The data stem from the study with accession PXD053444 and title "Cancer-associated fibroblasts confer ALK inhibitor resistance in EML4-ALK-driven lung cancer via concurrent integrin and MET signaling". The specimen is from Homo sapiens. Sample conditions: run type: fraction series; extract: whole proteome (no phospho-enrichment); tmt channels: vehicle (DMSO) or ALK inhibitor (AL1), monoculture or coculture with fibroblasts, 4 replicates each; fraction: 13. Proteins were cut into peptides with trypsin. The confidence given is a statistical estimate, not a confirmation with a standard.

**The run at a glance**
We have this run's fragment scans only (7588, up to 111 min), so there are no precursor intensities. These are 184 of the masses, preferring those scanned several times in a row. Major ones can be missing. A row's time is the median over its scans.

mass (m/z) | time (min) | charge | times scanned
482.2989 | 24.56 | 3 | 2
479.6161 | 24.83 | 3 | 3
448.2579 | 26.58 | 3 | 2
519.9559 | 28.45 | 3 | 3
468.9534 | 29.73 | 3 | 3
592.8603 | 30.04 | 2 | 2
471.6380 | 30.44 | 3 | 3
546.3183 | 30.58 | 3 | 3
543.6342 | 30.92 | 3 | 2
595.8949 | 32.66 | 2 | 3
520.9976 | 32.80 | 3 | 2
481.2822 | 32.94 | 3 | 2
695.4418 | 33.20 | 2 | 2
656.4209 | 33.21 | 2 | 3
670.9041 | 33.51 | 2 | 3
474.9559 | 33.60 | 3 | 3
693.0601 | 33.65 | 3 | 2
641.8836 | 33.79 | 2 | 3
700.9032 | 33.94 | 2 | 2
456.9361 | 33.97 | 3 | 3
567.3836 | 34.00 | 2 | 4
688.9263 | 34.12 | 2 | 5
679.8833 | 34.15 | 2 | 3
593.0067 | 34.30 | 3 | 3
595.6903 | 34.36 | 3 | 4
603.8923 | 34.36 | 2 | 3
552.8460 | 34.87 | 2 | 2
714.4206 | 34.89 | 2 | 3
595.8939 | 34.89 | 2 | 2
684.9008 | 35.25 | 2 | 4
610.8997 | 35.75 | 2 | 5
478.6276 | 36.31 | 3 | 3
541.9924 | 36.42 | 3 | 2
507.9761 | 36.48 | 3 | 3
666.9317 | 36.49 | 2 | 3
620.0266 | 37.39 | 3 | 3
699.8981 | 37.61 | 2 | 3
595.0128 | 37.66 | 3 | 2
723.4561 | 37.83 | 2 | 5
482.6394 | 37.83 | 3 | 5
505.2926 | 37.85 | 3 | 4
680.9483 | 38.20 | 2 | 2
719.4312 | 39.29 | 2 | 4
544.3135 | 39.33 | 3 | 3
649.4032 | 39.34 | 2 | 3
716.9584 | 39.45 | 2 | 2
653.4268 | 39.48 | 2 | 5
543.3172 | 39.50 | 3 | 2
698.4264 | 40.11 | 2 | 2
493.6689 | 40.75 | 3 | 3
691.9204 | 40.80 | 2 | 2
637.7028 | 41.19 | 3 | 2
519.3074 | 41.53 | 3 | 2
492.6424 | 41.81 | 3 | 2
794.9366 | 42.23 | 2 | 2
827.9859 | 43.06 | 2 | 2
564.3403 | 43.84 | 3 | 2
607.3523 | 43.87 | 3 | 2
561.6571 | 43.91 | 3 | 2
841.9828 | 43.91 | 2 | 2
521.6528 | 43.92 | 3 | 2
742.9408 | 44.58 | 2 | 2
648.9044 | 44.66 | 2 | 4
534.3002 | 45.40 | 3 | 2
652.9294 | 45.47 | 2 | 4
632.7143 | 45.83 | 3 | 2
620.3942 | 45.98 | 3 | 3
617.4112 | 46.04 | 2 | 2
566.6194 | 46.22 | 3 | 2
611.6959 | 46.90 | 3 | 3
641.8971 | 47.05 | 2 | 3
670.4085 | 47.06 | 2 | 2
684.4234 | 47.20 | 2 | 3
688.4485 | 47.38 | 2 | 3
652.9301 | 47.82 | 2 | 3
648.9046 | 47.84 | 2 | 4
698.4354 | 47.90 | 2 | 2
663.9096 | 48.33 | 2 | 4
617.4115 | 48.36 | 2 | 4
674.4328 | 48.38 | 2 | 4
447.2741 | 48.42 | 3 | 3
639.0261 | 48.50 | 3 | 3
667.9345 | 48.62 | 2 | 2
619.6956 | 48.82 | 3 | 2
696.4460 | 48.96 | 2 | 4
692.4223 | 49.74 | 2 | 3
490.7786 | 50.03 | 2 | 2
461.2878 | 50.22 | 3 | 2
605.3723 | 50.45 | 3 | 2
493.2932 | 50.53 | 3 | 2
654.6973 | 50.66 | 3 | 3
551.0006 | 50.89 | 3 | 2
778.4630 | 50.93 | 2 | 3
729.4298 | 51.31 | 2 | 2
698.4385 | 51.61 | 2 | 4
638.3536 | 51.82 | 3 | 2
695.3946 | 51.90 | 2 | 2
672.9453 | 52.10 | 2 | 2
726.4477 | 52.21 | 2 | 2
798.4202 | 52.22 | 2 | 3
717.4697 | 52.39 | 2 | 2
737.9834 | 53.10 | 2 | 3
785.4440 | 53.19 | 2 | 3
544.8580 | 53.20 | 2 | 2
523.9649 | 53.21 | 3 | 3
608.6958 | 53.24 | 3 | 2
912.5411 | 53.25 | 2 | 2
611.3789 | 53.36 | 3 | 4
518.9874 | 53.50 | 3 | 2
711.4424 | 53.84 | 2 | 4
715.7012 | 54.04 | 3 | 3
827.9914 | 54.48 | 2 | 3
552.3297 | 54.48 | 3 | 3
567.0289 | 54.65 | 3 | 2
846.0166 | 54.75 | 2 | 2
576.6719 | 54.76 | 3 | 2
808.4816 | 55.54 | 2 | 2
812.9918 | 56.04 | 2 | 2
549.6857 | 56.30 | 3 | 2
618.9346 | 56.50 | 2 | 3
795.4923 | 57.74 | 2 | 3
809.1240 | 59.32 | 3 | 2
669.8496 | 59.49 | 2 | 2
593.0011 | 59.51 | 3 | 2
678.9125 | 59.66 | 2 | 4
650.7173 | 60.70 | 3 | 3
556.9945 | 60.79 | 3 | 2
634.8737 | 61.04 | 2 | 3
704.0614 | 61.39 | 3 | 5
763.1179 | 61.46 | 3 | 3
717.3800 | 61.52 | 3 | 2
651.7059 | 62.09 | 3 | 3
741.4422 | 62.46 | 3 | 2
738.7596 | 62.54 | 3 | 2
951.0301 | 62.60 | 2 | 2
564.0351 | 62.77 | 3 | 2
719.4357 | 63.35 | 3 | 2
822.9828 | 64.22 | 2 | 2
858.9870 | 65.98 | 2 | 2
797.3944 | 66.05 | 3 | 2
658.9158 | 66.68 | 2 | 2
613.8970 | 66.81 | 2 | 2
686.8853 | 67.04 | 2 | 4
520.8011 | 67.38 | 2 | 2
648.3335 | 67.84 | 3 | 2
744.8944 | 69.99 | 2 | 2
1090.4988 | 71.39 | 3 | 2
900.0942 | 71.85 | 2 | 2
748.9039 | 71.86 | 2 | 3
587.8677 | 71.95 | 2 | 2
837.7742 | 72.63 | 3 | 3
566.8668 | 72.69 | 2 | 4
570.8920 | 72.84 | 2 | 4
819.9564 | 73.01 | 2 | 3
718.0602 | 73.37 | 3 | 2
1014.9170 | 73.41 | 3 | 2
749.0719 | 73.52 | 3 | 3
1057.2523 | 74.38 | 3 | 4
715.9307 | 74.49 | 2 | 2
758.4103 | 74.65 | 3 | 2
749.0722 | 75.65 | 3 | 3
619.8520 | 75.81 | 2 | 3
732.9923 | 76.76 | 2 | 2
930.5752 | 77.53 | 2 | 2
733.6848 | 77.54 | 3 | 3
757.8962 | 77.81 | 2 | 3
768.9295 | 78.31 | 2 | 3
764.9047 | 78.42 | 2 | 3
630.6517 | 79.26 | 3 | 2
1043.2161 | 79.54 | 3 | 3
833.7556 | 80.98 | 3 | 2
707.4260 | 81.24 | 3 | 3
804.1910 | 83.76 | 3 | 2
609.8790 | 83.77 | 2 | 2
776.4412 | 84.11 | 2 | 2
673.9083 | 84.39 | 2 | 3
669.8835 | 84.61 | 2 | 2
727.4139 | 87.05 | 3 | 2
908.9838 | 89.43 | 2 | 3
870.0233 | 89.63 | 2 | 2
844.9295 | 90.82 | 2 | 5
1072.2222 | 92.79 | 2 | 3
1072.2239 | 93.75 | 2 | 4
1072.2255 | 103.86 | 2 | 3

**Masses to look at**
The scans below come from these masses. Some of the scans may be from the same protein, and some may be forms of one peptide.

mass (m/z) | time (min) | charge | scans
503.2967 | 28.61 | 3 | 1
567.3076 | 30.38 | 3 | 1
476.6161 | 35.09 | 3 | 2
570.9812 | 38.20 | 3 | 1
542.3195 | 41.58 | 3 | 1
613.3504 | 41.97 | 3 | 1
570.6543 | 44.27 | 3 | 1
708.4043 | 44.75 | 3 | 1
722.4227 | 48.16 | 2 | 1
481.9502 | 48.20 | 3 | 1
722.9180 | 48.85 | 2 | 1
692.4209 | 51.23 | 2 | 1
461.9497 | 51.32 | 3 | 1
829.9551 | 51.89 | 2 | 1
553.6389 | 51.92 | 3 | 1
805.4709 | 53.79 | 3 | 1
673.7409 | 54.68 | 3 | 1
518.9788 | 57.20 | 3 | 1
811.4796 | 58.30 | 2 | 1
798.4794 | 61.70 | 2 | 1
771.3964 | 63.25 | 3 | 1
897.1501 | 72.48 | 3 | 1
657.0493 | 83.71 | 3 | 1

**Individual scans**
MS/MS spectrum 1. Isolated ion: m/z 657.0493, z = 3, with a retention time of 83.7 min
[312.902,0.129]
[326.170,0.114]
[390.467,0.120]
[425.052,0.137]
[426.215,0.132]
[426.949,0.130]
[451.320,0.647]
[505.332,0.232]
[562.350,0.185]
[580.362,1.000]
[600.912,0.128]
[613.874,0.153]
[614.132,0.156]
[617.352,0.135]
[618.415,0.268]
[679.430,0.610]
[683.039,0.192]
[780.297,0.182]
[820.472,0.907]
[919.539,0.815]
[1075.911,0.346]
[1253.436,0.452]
Putative peptide: [TMTpro]-SLLSDVEELVEK[TMTpro], probability 99%
Protein: Laminin subunit alpha-4 (LAMA4, Q16363)
Interpreted peaks:
[312.902,0.129] "?"
[326.170,0.114] "?"
[390.467,0.120] "?"
[425.052,0.137] "?"
[426.215,0.132] "?"
[426.949,0.130] "?"
[451.320,0.647] "y1"
[505.332,0.232] "b2"
[562.350,0.185] "y2-H2O"
[580.362,1.000] "y2"
[600.912,0.128] "?"
[613.874,0.153] "?"
[614.132,0.156] "?"
[617.352,0.135] "?"
[618.415,0.268] "b3"
[679.430,0.610] "y3"
[683.039,0.192] "?"
[780.297,0.182] "?"
[820.472,0.907] "b5"
[919.539,0.815] "b6"
[1075.911,0.346] "?"
[1253.436,0.452] "?"

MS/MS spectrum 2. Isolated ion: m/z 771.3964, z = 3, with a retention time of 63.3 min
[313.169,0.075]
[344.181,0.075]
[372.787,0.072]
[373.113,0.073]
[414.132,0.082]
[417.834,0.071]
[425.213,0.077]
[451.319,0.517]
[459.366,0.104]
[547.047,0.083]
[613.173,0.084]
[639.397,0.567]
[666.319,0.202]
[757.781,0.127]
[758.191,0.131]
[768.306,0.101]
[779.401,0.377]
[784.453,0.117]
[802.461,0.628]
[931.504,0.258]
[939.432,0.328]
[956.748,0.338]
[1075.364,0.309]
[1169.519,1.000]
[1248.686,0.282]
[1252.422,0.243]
Putative peptide: [TMTpro]-C[Carbamidomethyl]SNLC[Carbamidomethyl]TEIVEYTSK[TMTpro], probability 99%
Protein: Ribonucleoside-diphosphate reductase large subunit (RRM1, P23921)
Interpreted peaks:
[313.169,0.075] "?"
[344.181,0.075] "internal TEI"
[372.787,0.072] "?"
[373.113,0.073] "?"
[414.132,0.082] "?"
[417.834,0.071] "?"
[425.213,0.077] "?"
[451.319,0.517] "y1"
[459.366,0.104] "?"
[547.047,0.083] "?"
[613.173,0.084] "?"
[639.397,0.567] "y3"
[666.319,0.202] "b3"
[757.781,0.127] "?"
[758.191,0.131] "?"
[768.306,0.101] "?"
[779.401,0.377] "b4"
[784.453,0.117] "y4-H2O"
[802.461,0.628] "y4"
[931.504,0.258] "y5"
[939.432,0.328] "b5"
[956.748,0.338] "?"
[1075.364,0.309] "?"
[1169.519,1.000] "b7"
[1248.686,0.282] "?"
[1252.422,0.243] "?"

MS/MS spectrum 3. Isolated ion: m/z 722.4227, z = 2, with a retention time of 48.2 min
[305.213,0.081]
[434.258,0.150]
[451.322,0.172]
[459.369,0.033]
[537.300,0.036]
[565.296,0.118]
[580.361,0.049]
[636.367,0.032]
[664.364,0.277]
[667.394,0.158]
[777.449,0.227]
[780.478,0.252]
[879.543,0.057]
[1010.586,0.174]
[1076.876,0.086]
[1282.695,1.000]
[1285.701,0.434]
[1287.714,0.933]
Putative peptide: [TMTpro]-EMVLSEK[TMTpro], probability 99%
Protein: Dolichyl-diphosphooligosaccharide--protein glycosyltransferase subunit MAGT1 (MAGT1, Q9H0U3) (or a close relative)
Interpreted peaks:
[305.213,0.081] "tag ion"
[434.258,0.150] "b1"
[451.322,0.172] "y1"
[459.369,0.033] "?"
[537.300,0.036] "a2"
[565.296,0.118] "b2"
[580.361,0.049] "y2"
[636.367,0.032] "a3"
[664.364,0.277] "b3"
[667.394,0.158] "y3"
[777.449,0.227] "b4"
[780.478,0.252] "y4"
[879.543,0.057] "y5"
[1010.586,0.174] "y6"
[1076.876,0.086] "?"
[1282.695,1.000] "?"
[1285.701,0.434] "?"
[1287.714,0.933] "?"

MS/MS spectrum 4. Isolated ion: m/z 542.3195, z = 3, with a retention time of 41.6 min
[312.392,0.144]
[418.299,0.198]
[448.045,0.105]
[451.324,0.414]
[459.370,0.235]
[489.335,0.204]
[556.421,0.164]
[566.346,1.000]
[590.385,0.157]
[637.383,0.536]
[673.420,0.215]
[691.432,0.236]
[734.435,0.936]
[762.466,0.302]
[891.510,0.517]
Putative peptide: [TMTpro]-IATTAEPADK[TMTpro], probability 99%
Protein: Dystonin (DST, Q03001)
Interpreted peaks:
[312.392,0.144] "?"
[418.299,0.198] "b1"
[448.045,0.105] "?"
[451.324,0.414] "y1"
[459.370,0.235] "?"
[489.335,0.204] "b2"
[556.421,0.164] "?"
[566.346,1.000] "y2"
[590.385,0.157] "b3"
[637.383,0.536] "y3"
[673.420,0.215] "b4-H2O"
[691.432,0.236] "b4"
[734.435,0.936] "y4"
[762.466,0.302] "b5"
[891.510,0.517] "b6"

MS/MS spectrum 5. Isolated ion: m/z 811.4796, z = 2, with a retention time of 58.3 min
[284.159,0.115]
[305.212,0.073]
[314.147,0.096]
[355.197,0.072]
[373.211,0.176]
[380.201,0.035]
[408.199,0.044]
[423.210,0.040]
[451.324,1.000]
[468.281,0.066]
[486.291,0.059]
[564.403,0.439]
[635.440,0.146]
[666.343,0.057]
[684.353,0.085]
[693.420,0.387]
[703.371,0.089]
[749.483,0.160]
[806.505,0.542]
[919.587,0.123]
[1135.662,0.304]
Putative peptide: none found

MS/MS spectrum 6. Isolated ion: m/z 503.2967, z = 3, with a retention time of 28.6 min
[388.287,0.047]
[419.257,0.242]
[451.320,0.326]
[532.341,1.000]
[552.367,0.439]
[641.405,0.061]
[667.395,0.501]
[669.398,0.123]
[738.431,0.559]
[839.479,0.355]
Putative peptide: [TMTpro]-GGIHTADTK[TMTpro], probability 99%
Protein: RNA 3'-terminal phosphate cyclase (RTCA, O00442)
Interpreted peaks:
[388.287,0.047] "?"
[419.257,0.242] "b2"
[451.320,0.326] "y1"
[532.341,1.000] "b3"
[552.367,0.439] "y2"
[641.405,0.061] "a4"
[667.395,0.501] "y3"
[669.398,0.123] "b4"
[738.431,0.559] "y4"
[839.479,0.355] "y5"

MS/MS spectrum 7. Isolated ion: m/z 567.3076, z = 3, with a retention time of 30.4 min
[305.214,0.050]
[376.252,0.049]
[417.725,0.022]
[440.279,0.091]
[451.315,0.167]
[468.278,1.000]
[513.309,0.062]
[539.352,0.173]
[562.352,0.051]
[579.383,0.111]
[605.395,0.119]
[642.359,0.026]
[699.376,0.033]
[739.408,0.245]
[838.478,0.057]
Putative peptide: [TMTpro]-AHEGYVC[Carbamidomethyl]QK[TMTpro], probability 99%
Protein: Transcription factor IIIA (GTF3A, Q92664)
Interpreted peaks:
[305.214,0.050] "tag ion"
[376.252,0.049] "b1"
[417.725,0.022] "?"
[440.279,0.091] "?"
[451.315,0.167] "y1"
[468.278,1.000] "?"
[513.309,0.062] "b2"
[539.352,0.173] "?"
[562.352,0.051] "y2-NH3"
[579.383,0.111] "y2"
[605.395,0.119] "?"
[642.359,0.026] "b3"
[699.376,0.033] "b4"
[739.408,0.245] "y3"
[838.478,0.057] "y4"

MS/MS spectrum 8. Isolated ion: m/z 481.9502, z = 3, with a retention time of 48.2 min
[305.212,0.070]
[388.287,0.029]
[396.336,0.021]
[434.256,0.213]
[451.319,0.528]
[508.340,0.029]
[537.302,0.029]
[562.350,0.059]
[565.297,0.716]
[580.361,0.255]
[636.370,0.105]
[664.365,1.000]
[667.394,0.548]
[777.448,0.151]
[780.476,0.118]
The same neutral mass as scan 3, at another charge and at about the same time. Recurring here: scan 3's b1, b2, b3, b4, y1, y2, y3 and y4.
Putative peptide: [TMTpro]-EMVLSEK[TMTpro], probability 99%
Protein: Dolichyl-diphosphooligosaccharide--protein glycosyltransferase subunit MAGT1 (MAGT1, Q9H0U3) (or a close relative)
Interpreted peaks:
[305.212,0.070] "tag ion"
[388.287,0.029] "?"
[396.336,0.021] "?"
[434.256,0.213] "b1"
[451.319,0.528] "y1"
[508.340,0.029] "?"
[537.302,0.029] "a2"
[562.350,0.059] "y2-H2O"
[565.297,0.716] "b2"
[580.361,0.255] "y2"
[636.370,0.105] "a3"
[664.365,1.000] "b3"
[667.394,0.548] "y3"
[777.448,0.151] "b4"
[780.476,0.118] "y4"

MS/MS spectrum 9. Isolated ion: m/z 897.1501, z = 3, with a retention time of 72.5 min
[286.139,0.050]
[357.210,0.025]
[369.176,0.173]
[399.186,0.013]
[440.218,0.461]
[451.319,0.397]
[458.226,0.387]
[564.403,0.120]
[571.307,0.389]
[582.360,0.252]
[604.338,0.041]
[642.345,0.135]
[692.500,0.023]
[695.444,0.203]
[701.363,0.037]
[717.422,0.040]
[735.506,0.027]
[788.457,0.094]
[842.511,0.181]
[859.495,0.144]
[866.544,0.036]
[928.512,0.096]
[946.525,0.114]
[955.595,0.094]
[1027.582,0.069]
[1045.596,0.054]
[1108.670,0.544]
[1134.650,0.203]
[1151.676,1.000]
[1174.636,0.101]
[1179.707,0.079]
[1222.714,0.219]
Putative peptide: [TMTpro]-NGQLAASVETAGDSELFLMK[TMTpro], probability 99%
Protein: Fascin (FSCN1, Q16658)
Interpreted peaks:
[286.139,0.050] "?"
[357.210,0.025] "?"
[369.176,0.173] "?"
[399.186,0.013] "?"
[440.218,0.461] "?"
[451.319,0.397] "y1"
[458.226,0.387] "?"
[564.403,0.120] "?"
[571.307,0.389] "?"
[582.360,0.252] "y2"
[604.338,0.041] "b3"
[642.345,0.135] "?"
[692.500,0.023] "?"
[695.444,0.203] "y3"
[701.363,0.037] "?"
[717.422,0.040] "b4"
[735.506,0.027] "?"
[788.457,0.094] "b5"
[842.511,0.181] "y4"
[859.495,0.144] "b6"
[866.544,0.036] "?"
[928.512,0.096] "b7-H2O"
[946.525,0.114] "b7"
[955.595,0.094] "y5"
[1027.582,0.069] "b8-H2O"
[1045.596,0.054] "b8"
[1108.670,0.544] "?"
[1134.650,0.203] "?"
[1151.676,1.000] "?"
[1174.636,0.101] "b9"
[1179.707,0.079] "?"
[1222.714,0.219] "?"

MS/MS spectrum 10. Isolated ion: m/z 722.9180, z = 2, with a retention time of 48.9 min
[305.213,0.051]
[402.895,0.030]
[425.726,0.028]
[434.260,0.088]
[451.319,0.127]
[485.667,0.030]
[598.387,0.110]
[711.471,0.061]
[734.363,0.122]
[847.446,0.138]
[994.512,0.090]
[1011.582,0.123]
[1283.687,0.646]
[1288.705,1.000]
Putative peptide: [TMTpro]-EGNELFK[TMTpro], probability 98%
Protein: Protein unc-45 homolog A (UNC45A, Q9H3U1)
Interpreted peaks:
[305.213,0.051] "tag ion"
[402.895,0.030] "?"
[425.726,0.028] "?"
[434.260,0.088] "b1"
[451.319,0.127] "y1"
[485.667,0.030] "?"
[598.387,0.110] "y2"
[711.471,0.061] "y3"
[734.363,0.122] "b4"
[847.446,0.138] "b5"
[994.512,0.090] "b6"
[1011.582,0.123] "y6"
[1283.687,0.646] "?"
[1288.705,1.000] "?"

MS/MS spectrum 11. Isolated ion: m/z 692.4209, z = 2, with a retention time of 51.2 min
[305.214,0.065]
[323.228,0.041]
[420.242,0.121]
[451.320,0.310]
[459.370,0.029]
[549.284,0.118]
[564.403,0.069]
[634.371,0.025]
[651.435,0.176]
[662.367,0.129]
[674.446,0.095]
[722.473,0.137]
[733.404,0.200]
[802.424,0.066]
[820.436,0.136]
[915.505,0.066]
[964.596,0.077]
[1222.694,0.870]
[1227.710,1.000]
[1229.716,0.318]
Putative peptide: [TMTpro]-DELASLK[TMTpro], probability 99%
Protein: Liprin-beta-1 (PPFIBP1, Q86W92)
Interpreted peaks:
[305.214,0.065] "tag ion"
[323.228,0.041] "?"
[420.242,0.121] "b1"
[451.320,0.310] "y1"
[459.370,0.029] "?"
[549.284,0.118] "b2"
[564.403,0.069] "y2"
[634.371,0.025] "a3"
[651.435,0.176] "y3"
[662.367,0.129] "b3"
[674.446,0.095] "?"
[722.473,0.137] "y4"
[733.404,0.200] "b4"
[802.424,0.066] "b5-H2O"
[820.436,0.136] "b5"
[915.505,0.066] "b6-H2O"
[964.596,0.077] "y6"
[1222.694,0.870] "?"
[1227.710,1.000] "?"
[1229.716,0.318] "?"

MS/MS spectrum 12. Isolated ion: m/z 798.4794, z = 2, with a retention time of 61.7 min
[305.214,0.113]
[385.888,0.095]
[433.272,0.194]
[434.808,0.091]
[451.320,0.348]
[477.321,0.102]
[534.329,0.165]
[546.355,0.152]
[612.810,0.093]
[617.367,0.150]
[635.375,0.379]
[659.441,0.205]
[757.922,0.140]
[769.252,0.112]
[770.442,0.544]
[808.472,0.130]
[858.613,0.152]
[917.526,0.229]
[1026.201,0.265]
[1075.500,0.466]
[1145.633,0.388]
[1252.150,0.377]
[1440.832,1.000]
Putative peptide: [TMTpro]-QLLEELDK[TMTpro], probability 99%
Protein: 2-hydroxyacyl-CoA lyase 1 (HACL1, Q9UJ83)
Interpreted peaks:
[305.214,0.113] "tag ion"
[385.888,0.095] "?"
[433.272,0.194] "b1"
[434.808,0.091] "?"
[451.320,0.348] "y1"
[477.321,0.102] "?"
[534.329,0.165] "?"
[546.355,0.152] "b2"
[612.810,0.093] "?"
[617.367,0.150] "?"
[635.375,0.379] "?"
[659.441,0.205] "b3"
[757.922,0.140] "?"
[769.252,0.112] "?"
[770.442,0.544] "?"
[808.472,0.130] "y4"
[858.613,0.152] "?"
[917.526,0.229] "b5"
[1026.201,0.265] "?"
[1075.500,0.466] "?"
[1145.633,0.388] "b7"
[1252.150,0.377] "?"
[1440.832,1.000] "?"

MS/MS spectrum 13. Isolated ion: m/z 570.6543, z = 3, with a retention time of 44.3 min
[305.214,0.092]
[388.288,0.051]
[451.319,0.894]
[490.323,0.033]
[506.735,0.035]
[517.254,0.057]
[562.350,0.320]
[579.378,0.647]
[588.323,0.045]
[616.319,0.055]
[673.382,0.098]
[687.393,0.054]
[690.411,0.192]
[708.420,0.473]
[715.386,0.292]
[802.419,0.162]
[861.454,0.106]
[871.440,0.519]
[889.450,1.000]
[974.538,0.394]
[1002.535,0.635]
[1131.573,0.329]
Putative peptide: SSWRVVSSIEQK[TMTpro], probability 99%
Protein: 14-3-3 protein zeta/delta (YWHAZ, P63104)
Interpreted peaks:
[305.214,0.092] "tag ion"
[388.288,0.051] "?"
[451.319,0.894] "y1"
[490.323,0.033] "?"
[506.735,0.035] "?"
[517.254,0.057] "b4"
[562.350,0.320] "y2-NH3"
[579.378,0.647] "y2"
[588.323,0.045] "a5"
[616.319,0.055] "b5"
[673.382,0.098] "?"
[687.393,0.054] "a6"
[690.411,0.192] "y3-H2O"
[708.420,0.473] "y3"
[715.386,0.292] "b6"
[802.419,0.162] "b7"
[861.454,0.106] "a8"
[871.440,0.519] "b8-H2O"
[889.450,1.000] "b8"
[974.538,0.394] "a9"
[1002.535,0.635] "b9"
[1131.573,0.329] "b10"

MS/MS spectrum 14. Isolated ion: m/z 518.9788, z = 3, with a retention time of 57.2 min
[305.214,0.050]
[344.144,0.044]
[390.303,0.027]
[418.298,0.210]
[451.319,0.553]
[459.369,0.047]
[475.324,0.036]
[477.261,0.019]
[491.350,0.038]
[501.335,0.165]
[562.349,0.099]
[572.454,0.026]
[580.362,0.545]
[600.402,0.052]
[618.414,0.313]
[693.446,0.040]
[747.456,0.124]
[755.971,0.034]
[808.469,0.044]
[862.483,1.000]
Putative peptide: [TMTpro]-LTVEDLEK[TMTpro], probability 99%
Protein: Microtubule-associated protein RP/EB family member 1 (MAPRE1, Q15691)
Interpreted peaks:
[305.214,0.050] "tag ion"
[344.144,0.044] "internal VED"
[390.303,0.027] "a1"
[418.298,0.210] "b1"
[451.319,0.553] "y1"
[459.369,0.047] "?"
[475.324,0.036] "?"
[477.261,0.019] "?"
[491.350,0.038] "a2"
[501.335,0.165] "b2-H2O"
[562.349,0.099] "y2-H2O"
[572.454,0.026] "?"
[580.362,0.545] "y2"
[600.402,0.052] "b3-H2O"
[618.414,0.313] "b3"
[693.446,0.040] "y3"
[747.456,0.124] "b4"
[755.971,0.034] "?"
[808.469,0.044] "y4"
[862.483,1.000] "b5"

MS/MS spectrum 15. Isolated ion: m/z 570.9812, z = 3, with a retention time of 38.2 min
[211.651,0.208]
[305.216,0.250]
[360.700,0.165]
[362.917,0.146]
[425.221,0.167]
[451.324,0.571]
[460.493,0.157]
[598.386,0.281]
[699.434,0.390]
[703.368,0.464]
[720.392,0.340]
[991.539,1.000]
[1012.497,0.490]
Putative peptide: [TMTpro]-RGSDYETFK[TMTpro], probability 99%
Protein: All-trans-retinol 13,14-reductase (RETSAT, Q6NUM9)
Interpreted peaks:
[211.651,0.208] "?"
[305.216,0.250] "?"
[360.700,0.165] "b4^2"
[362.917,0.146] "?"
[425.221,0.167] "?"
[451.324,0.571] "?"
[460.493,0.157] "?"
[598.386,0.281] "y2"
[699.434,0.390] "y3"
[703.368,0.464] "b4-NH3"
[720.392,0.340] "b4"
[991.539,1.000] "y5"
[1012.497,0.490] "b6"

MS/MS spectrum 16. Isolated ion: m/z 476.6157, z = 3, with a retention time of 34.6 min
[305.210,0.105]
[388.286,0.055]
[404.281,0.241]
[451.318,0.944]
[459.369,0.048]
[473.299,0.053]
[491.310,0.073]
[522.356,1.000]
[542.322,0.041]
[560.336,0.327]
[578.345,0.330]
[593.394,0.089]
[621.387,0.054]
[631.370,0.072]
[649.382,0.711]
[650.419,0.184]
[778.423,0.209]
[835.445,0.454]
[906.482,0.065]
Putative peptide: [TMTpro]-VSSAEGAAK[TMTpro], probability 99%
Protein: Non-histone chromosomal protein HMG-14 (HMGN1, P05114)
Interpreted peaks:
[305.210,0.105] "?"
[388.286,0.055] "?"
[404.281,0.241] "b1"
[451.318,0.944] "y1"
[459.369,0.048] "?"
[473.299,0.053] "b2-H2O"
[491.310,0.073] "b2"
[522.356,1.000] "y2"
[542.322,0.041] "?"
[560.336,0.327] "b3-H2O"
[578.345,0.330] "b3"
[593.394,0.089] "y3"
[621.387,0.054] "a4"
[631.370,0.072] "b4-H2O"
[649.382,0.711] "b4"
[650.419,0.184] "y4"
[778.423,0.209] "b5"
[835.445,0.454] "b6"
[906.482,0.065] "b7"

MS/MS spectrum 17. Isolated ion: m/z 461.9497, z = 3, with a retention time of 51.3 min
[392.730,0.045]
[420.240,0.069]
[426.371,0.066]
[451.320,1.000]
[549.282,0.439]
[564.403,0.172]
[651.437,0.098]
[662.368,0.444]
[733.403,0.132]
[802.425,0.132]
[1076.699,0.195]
Same neutral mass as scan 11, in a different charge state and at about the same time. Shared peaks include scan 11's b1, b2, b3, b4, y1, y2 and y3.
Putative peptide: [TMTpro]-DELASLK[TMTpro], probability 99%
Protein: Liprin-beta-1 (PPFIBP1, Q86W92)
Interpreted peaks:
[392.730,0.045] "?"
[420.240,0.069] "b1"
[426.371,0.066] "?"
[451.320,1.000] "y1"
[549.282,0.439] "b2"
[564.403,0.172] "y2"
[651.437,0.098] "y3"
[662.368,0.444] "b3"
[733.403,0.132] "b4"
[802.425,0.132] "b5-H2O"
[1076.699,0.195] "?"

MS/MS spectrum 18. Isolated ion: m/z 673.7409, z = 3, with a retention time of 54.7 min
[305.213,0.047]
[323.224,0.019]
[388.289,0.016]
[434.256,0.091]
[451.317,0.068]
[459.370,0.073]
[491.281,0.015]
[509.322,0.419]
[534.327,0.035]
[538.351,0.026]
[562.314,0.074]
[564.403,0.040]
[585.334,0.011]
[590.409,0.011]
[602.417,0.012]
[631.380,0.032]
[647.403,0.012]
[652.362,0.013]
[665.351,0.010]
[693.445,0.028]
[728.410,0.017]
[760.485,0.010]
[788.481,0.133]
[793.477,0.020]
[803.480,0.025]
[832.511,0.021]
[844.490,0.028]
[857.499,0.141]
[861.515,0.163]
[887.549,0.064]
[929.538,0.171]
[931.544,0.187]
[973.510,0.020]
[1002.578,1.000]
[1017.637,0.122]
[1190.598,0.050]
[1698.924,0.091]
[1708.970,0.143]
Putative peptide: [TMTpro]-EGAIIVDPARELK[TMTpro], probability 99%
Protein: Protein unc-45 homolog A (UNC45A, Q9H3U1)
Interpreted peaks:
[305.213,0.047] "tag ion"
[323.224,0.019] "?"
[388.289,0.016] "?"
[434.256,0.091] "b1"
[451.317,0.068] "y1"
[459.370,0.073] "?"
[491.281,0.015] "b2"
[509.322,0.419] "y6^2"
[534.327,0.035] "?"
[538.351,0.026] "?"
[562.314,0.074] "b3"
[564.403,0.040] "y2"
[585.334,0.011] "?"
[590.409,0.011] "?"
[602.417,0.012] "?"
[631.380,0.032] "?"
[647.403,0.012] "?"
[652.362,0.013] "?"
[665.351,0.010] "?"
[693.445,0.028] "y3"
[728.410,0.017] "b11^2"
[760.485,0.010] "a5"
[788.481,0.133] "b5"
[793.477,0.020] "y12^2"
[803.480,0.025] "?"
[832.511,0.021] "?"
[844.490,0.028] "?"
[857.499,0.141] "?"
[861.515,0.163] "?"
[887.549,0.064] "b6"
[929.538,0.171] "?"
[931.544,0.187] "?"
[973.510,0.020] "?"
[1002.578,1.000] "b7"
[1017.637,0.122] "y6"
[1190.598,0.050] "?"
[1698.924,0.091] "?"
[1708.970,0.143] "?"

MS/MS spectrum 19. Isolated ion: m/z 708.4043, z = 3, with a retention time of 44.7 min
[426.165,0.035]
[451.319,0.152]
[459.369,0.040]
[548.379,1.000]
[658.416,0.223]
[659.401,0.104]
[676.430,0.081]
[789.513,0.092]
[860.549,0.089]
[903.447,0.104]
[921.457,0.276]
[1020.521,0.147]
Putative peptide: [TMTpro]-SEGANGTVATAAIQPK[TMTpro], probability 90%
Protein: SH3 domain-containing kinase-binding protein 1 (SH3KBP1, Q96B97)
Interpreted peaks:
[426.165,0.035] "?"
[451.319,0.152] "y1"
[459.369,0.040] "?"
[548.379,1.000] "?"
[658.416,0.223] "y3-H2O"
[659.401,0.104] "y3-NH3"
[676.430,0.081] "y3"
[789.513,0.092] "y4"
[860.549,0.089] "y5"
[903.447,0.104] "b7-H2O"
[921.457,0.276] "b7"
[1020.521,0.147] "b8"

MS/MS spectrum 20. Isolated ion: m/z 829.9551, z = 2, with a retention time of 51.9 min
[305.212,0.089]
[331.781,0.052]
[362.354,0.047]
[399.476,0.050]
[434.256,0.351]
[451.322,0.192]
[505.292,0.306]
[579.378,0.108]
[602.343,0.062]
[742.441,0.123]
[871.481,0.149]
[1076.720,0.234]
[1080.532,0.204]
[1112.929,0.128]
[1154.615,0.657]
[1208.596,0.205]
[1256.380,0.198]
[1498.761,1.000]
Putative peptide: [TMTpro]-EAPWEYQK[TMTpro], probability 99%
Protein: ATP-binding cassette sub-family C member 4 (ABCC4, O15439)
Interpreted peaks:
[305.212,0.089] "tag ion"
[331.781,0.052] "?"
[362.354,0.047] "?"
[399.476,0.050] "?"
[434.256,0.351] "b1"
[451.322,0.192] "y1"
[505.292,0.306] "b2"
[579.378,0.108] "y2"
[602.343,0.062] "b3"
[742.441,0.123] "y3"
[871.481,0.149] "y4"
[1076.720,0.234] "?"
[1080.532,0.204] "b6"
[1112.929,0.128] "?"
[1154.615,0.657] "y6"
[1208.596,0.205] "b7"
[1256.380,0.198] "?"
[1498.761,1.000] "?"

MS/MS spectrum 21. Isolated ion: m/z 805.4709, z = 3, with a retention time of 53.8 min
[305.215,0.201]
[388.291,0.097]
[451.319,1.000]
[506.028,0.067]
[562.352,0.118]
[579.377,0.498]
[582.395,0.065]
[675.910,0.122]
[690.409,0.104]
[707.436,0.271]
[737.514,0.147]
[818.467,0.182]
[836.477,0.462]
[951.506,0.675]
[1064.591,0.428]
Putative peptide: [TMTpro]-K[TMTpro]LEELELDEQQK[TMTpro], probability 99%
Protein: Dual specificity mitogen-activated protein kinase kinase 2 (MAP2K2, P36507)
Interpreted peaks:
[305.215,0.201] "tag ion"
[388.291,0.097] "?"
[451.319,1.000] "y1"
[506.028,0.067] "?"
[562.352,0.118] "y2-NH3"
[579.377,0.498] "y2"
[582.395,0.065] "?"
[675.910,0.122] "b6^2"
[690.409,0.104] "y3-NH3"
[707.436,0.271] "y3"
[737.514,0.147] "b1"
[818.467,0.182] "y4-H2O"
[836.477,0.462] "y4"
[951.506,0.675] "y5"
[1064.591,0.428] "y6"

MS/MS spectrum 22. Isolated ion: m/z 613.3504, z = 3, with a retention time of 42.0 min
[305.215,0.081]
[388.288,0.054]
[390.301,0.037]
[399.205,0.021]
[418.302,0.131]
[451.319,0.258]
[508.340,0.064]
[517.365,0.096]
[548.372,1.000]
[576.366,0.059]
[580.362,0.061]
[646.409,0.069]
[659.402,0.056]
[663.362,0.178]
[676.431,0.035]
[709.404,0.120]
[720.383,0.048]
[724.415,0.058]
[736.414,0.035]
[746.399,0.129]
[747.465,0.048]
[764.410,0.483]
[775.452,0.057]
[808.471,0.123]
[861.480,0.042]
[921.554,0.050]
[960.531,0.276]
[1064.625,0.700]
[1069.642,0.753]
Putative peptide: [TMTpro]-ETQTPVMAQPK[TMTpro], probability 99%
Protein: Cytoplasmic dynein 1 intermediate chain 2 (DYNC1I2, Q13409)
Interpreted peaks:
[305.215,0.081] "tag ion"
[388.288,0.054] "?"
[390.301,0.037] "?"
[399.205,0.021] "internal PVMA"
[418.302,0.131] "?"
[451.319,0.258] "y1"
[508.340,0.064] "?"
[517.365,0.096] "?"
[548.372,1.000] "y2"
[576.366,0.059] "?"
[580.362,0.061] "?"
[646.409,0.069] "?"
[659.402,0.056] "y3-NH3"
[663.362,0.178] "b3"
[676.431,0.035] "y3"
[709.404,0.120] "?"
[720.383,0.048] "?"
[724.415,0.058] "?"
[736.414,0.035] "a4"
[746.399,0.129] "b4-H2O"
[747.465,0.048] "y4"
[764.410,0.483] "b4"
[775.452,0.057] "?"
[808.471,0.123] "?"
[861.480,0.042] "?"
[921.554,0.050] "?"
[960.531,0.276] "b6"
[1064.625,0.700] "?"
[1069.642,0.753] "?"

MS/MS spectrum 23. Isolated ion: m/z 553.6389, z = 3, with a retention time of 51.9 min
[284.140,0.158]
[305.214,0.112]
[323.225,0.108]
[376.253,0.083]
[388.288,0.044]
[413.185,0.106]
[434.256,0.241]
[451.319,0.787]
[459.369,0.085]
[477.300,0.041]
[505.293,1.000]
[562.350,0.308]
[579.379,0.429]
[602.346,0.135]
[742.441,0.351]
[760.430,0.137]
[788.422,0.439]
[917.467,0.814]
The same neutral mass as scan 20, at another charge and at about the same time. Recurring here: scan 20's b1, b2, b3, y1, y2 and y3.
Putative peptide: [TMTpro]-EAPWEYQK[TMTpro], probability 99%
Protein: ATP-binding cassette sub-family C member 4 (ABCC4, O15439)
Interpreted peaks:
[284.140,0.158] "internal PW"
[305.214,0.112] "tag ion"
[323.225,0.108] "?"
[376.253,0.083] "?"
[388.288,0.044] "?"
[413.185,0.106] "?"
[434.256,0.241] "b1"
[451.319,0.787] "y1"
[459.369,0.085] "?"
[477.300,0.041] "a2"
[505.293,1.000] "b2"
[562.350,0.308] "y2-NH3"
[579.379,0.429] "y2"
[602.346,0.135] "b3"
[742.441,0.351] "y3"
[760.430,0.137] "a4"
[788.422,0.439] "b4"
[917.467,0.814] "b5"

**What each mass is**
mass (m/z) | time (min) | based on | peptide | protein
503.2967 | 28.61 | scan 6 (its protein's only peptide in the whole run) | [TMTpro]-GGIHTADTK[TMTpro] | RTCA (rests on one peptide)
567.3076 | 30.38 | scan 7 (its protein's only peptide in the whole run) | [TMTpro]-AHEGYVC[Carbamidomethyl]QK[TMTpro] | GTF3A (rests on one peptide)
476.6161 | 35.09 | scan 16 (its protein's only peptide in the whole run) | [TMTpro]-VSSAEGAAK[TMTpro] | HMGN1 (rests on one peptide)
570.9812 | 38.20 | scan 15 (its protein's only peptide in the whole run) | [TMTpro]-RGSDYETFK[TMTpro] | RETSAT (rests on one peptide)
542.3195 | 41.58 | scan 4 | [TMTpro]-IATTAEPADK[TMTpro] | DST
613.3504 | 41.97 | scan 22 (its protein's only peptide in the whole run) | [TMTpro]-ETQTPVMAQPK[TMTpro] | DYNC1I2 (rests on one peptide)
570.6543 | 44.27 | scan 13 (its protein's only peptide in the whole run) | SSWRVVSSIEQK[TMTpro] | YWHAZ (rests on one peptide)
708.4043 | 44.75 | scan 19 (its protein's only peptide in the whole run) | [TMTpro]-SEGANGTVATAAIQPK[TMTpro] | SH3KBP1 (rests on one peptide)
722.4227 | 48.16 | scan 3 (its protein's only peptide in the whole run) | [TMTpro]-EMVLSEK[TMTpro] | MAGT1 (or a close relative) (rests on one peptide)
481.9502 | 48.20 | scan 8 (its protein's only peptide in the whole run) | [TMTpro]-EMVLSEK[TMTpro] | MAGT1 (or a close relative) (rests on one peptide)
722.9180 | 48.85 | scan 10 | [TMTpro]-EGNELFK[TMTpro] | UNC45A
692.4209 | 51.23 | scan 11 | [TMTpro]-DELASLK[TMTpro] | PPFIBP1
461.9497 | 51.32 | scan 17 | [TMTpro]-DELASLK[TMTpro] | PPFIBP1
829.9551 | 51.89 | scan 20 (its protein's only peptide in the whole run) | [TMTpro]-EAPWEYQK[TMTpro] | ABCC4 (rests on one peptide)
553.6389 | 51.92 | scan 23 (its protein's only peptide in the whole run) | [TMTpro]-EAPWEYQK[TMTpro] | ABCC4 (rests on one peptide)
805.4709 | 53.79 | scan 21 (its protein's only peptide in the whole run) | [TMTpro]-K[TMTpro]LEELELDEQQK[TMTpro] | MAP2K2 (rests on one peptide)
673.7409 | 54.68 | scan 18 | [TMTpro]-EGAIIVDPARELK[TMTpro] | UNC45A
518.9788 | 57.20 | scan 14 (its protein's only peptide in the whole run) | [TMTpro]-LTVEDLEK[TMTpro] | MAPRE1 (rests on one peptide)
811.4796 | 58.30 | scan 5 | unassigned | -
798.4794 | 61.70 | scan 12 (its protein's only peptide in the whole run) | [TMTpro]-QLLEELDK[TMTpro] | HACL1 (rests on one peptide)
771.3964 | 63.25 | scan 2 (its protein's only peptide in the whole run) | [TMTpro]-C[Carbamidomethyl]SNLC[Carbamidomethyl]TEIVEYTSK[TMTpro] | RRM1 (rests on one peptide)
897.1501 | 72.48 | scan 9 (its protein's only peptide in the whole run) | [TMTpro]-NGQLAASVETAGDSELFLMK[TMTpro] | FSCN1 (rests on one peptide)
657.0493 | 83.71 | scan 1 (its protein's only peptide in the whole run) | [TMTpro]-SLLSDVEELVEK[TMTpro] | LAMA4 (rests on one peptide)

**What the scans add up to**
- Scans 10 and 18: 2 peptides of Protein unc-45 homolog A (UNC45A, Q9H3U1). These scans cover residues 27-33 and 280-292 of its 944 residues.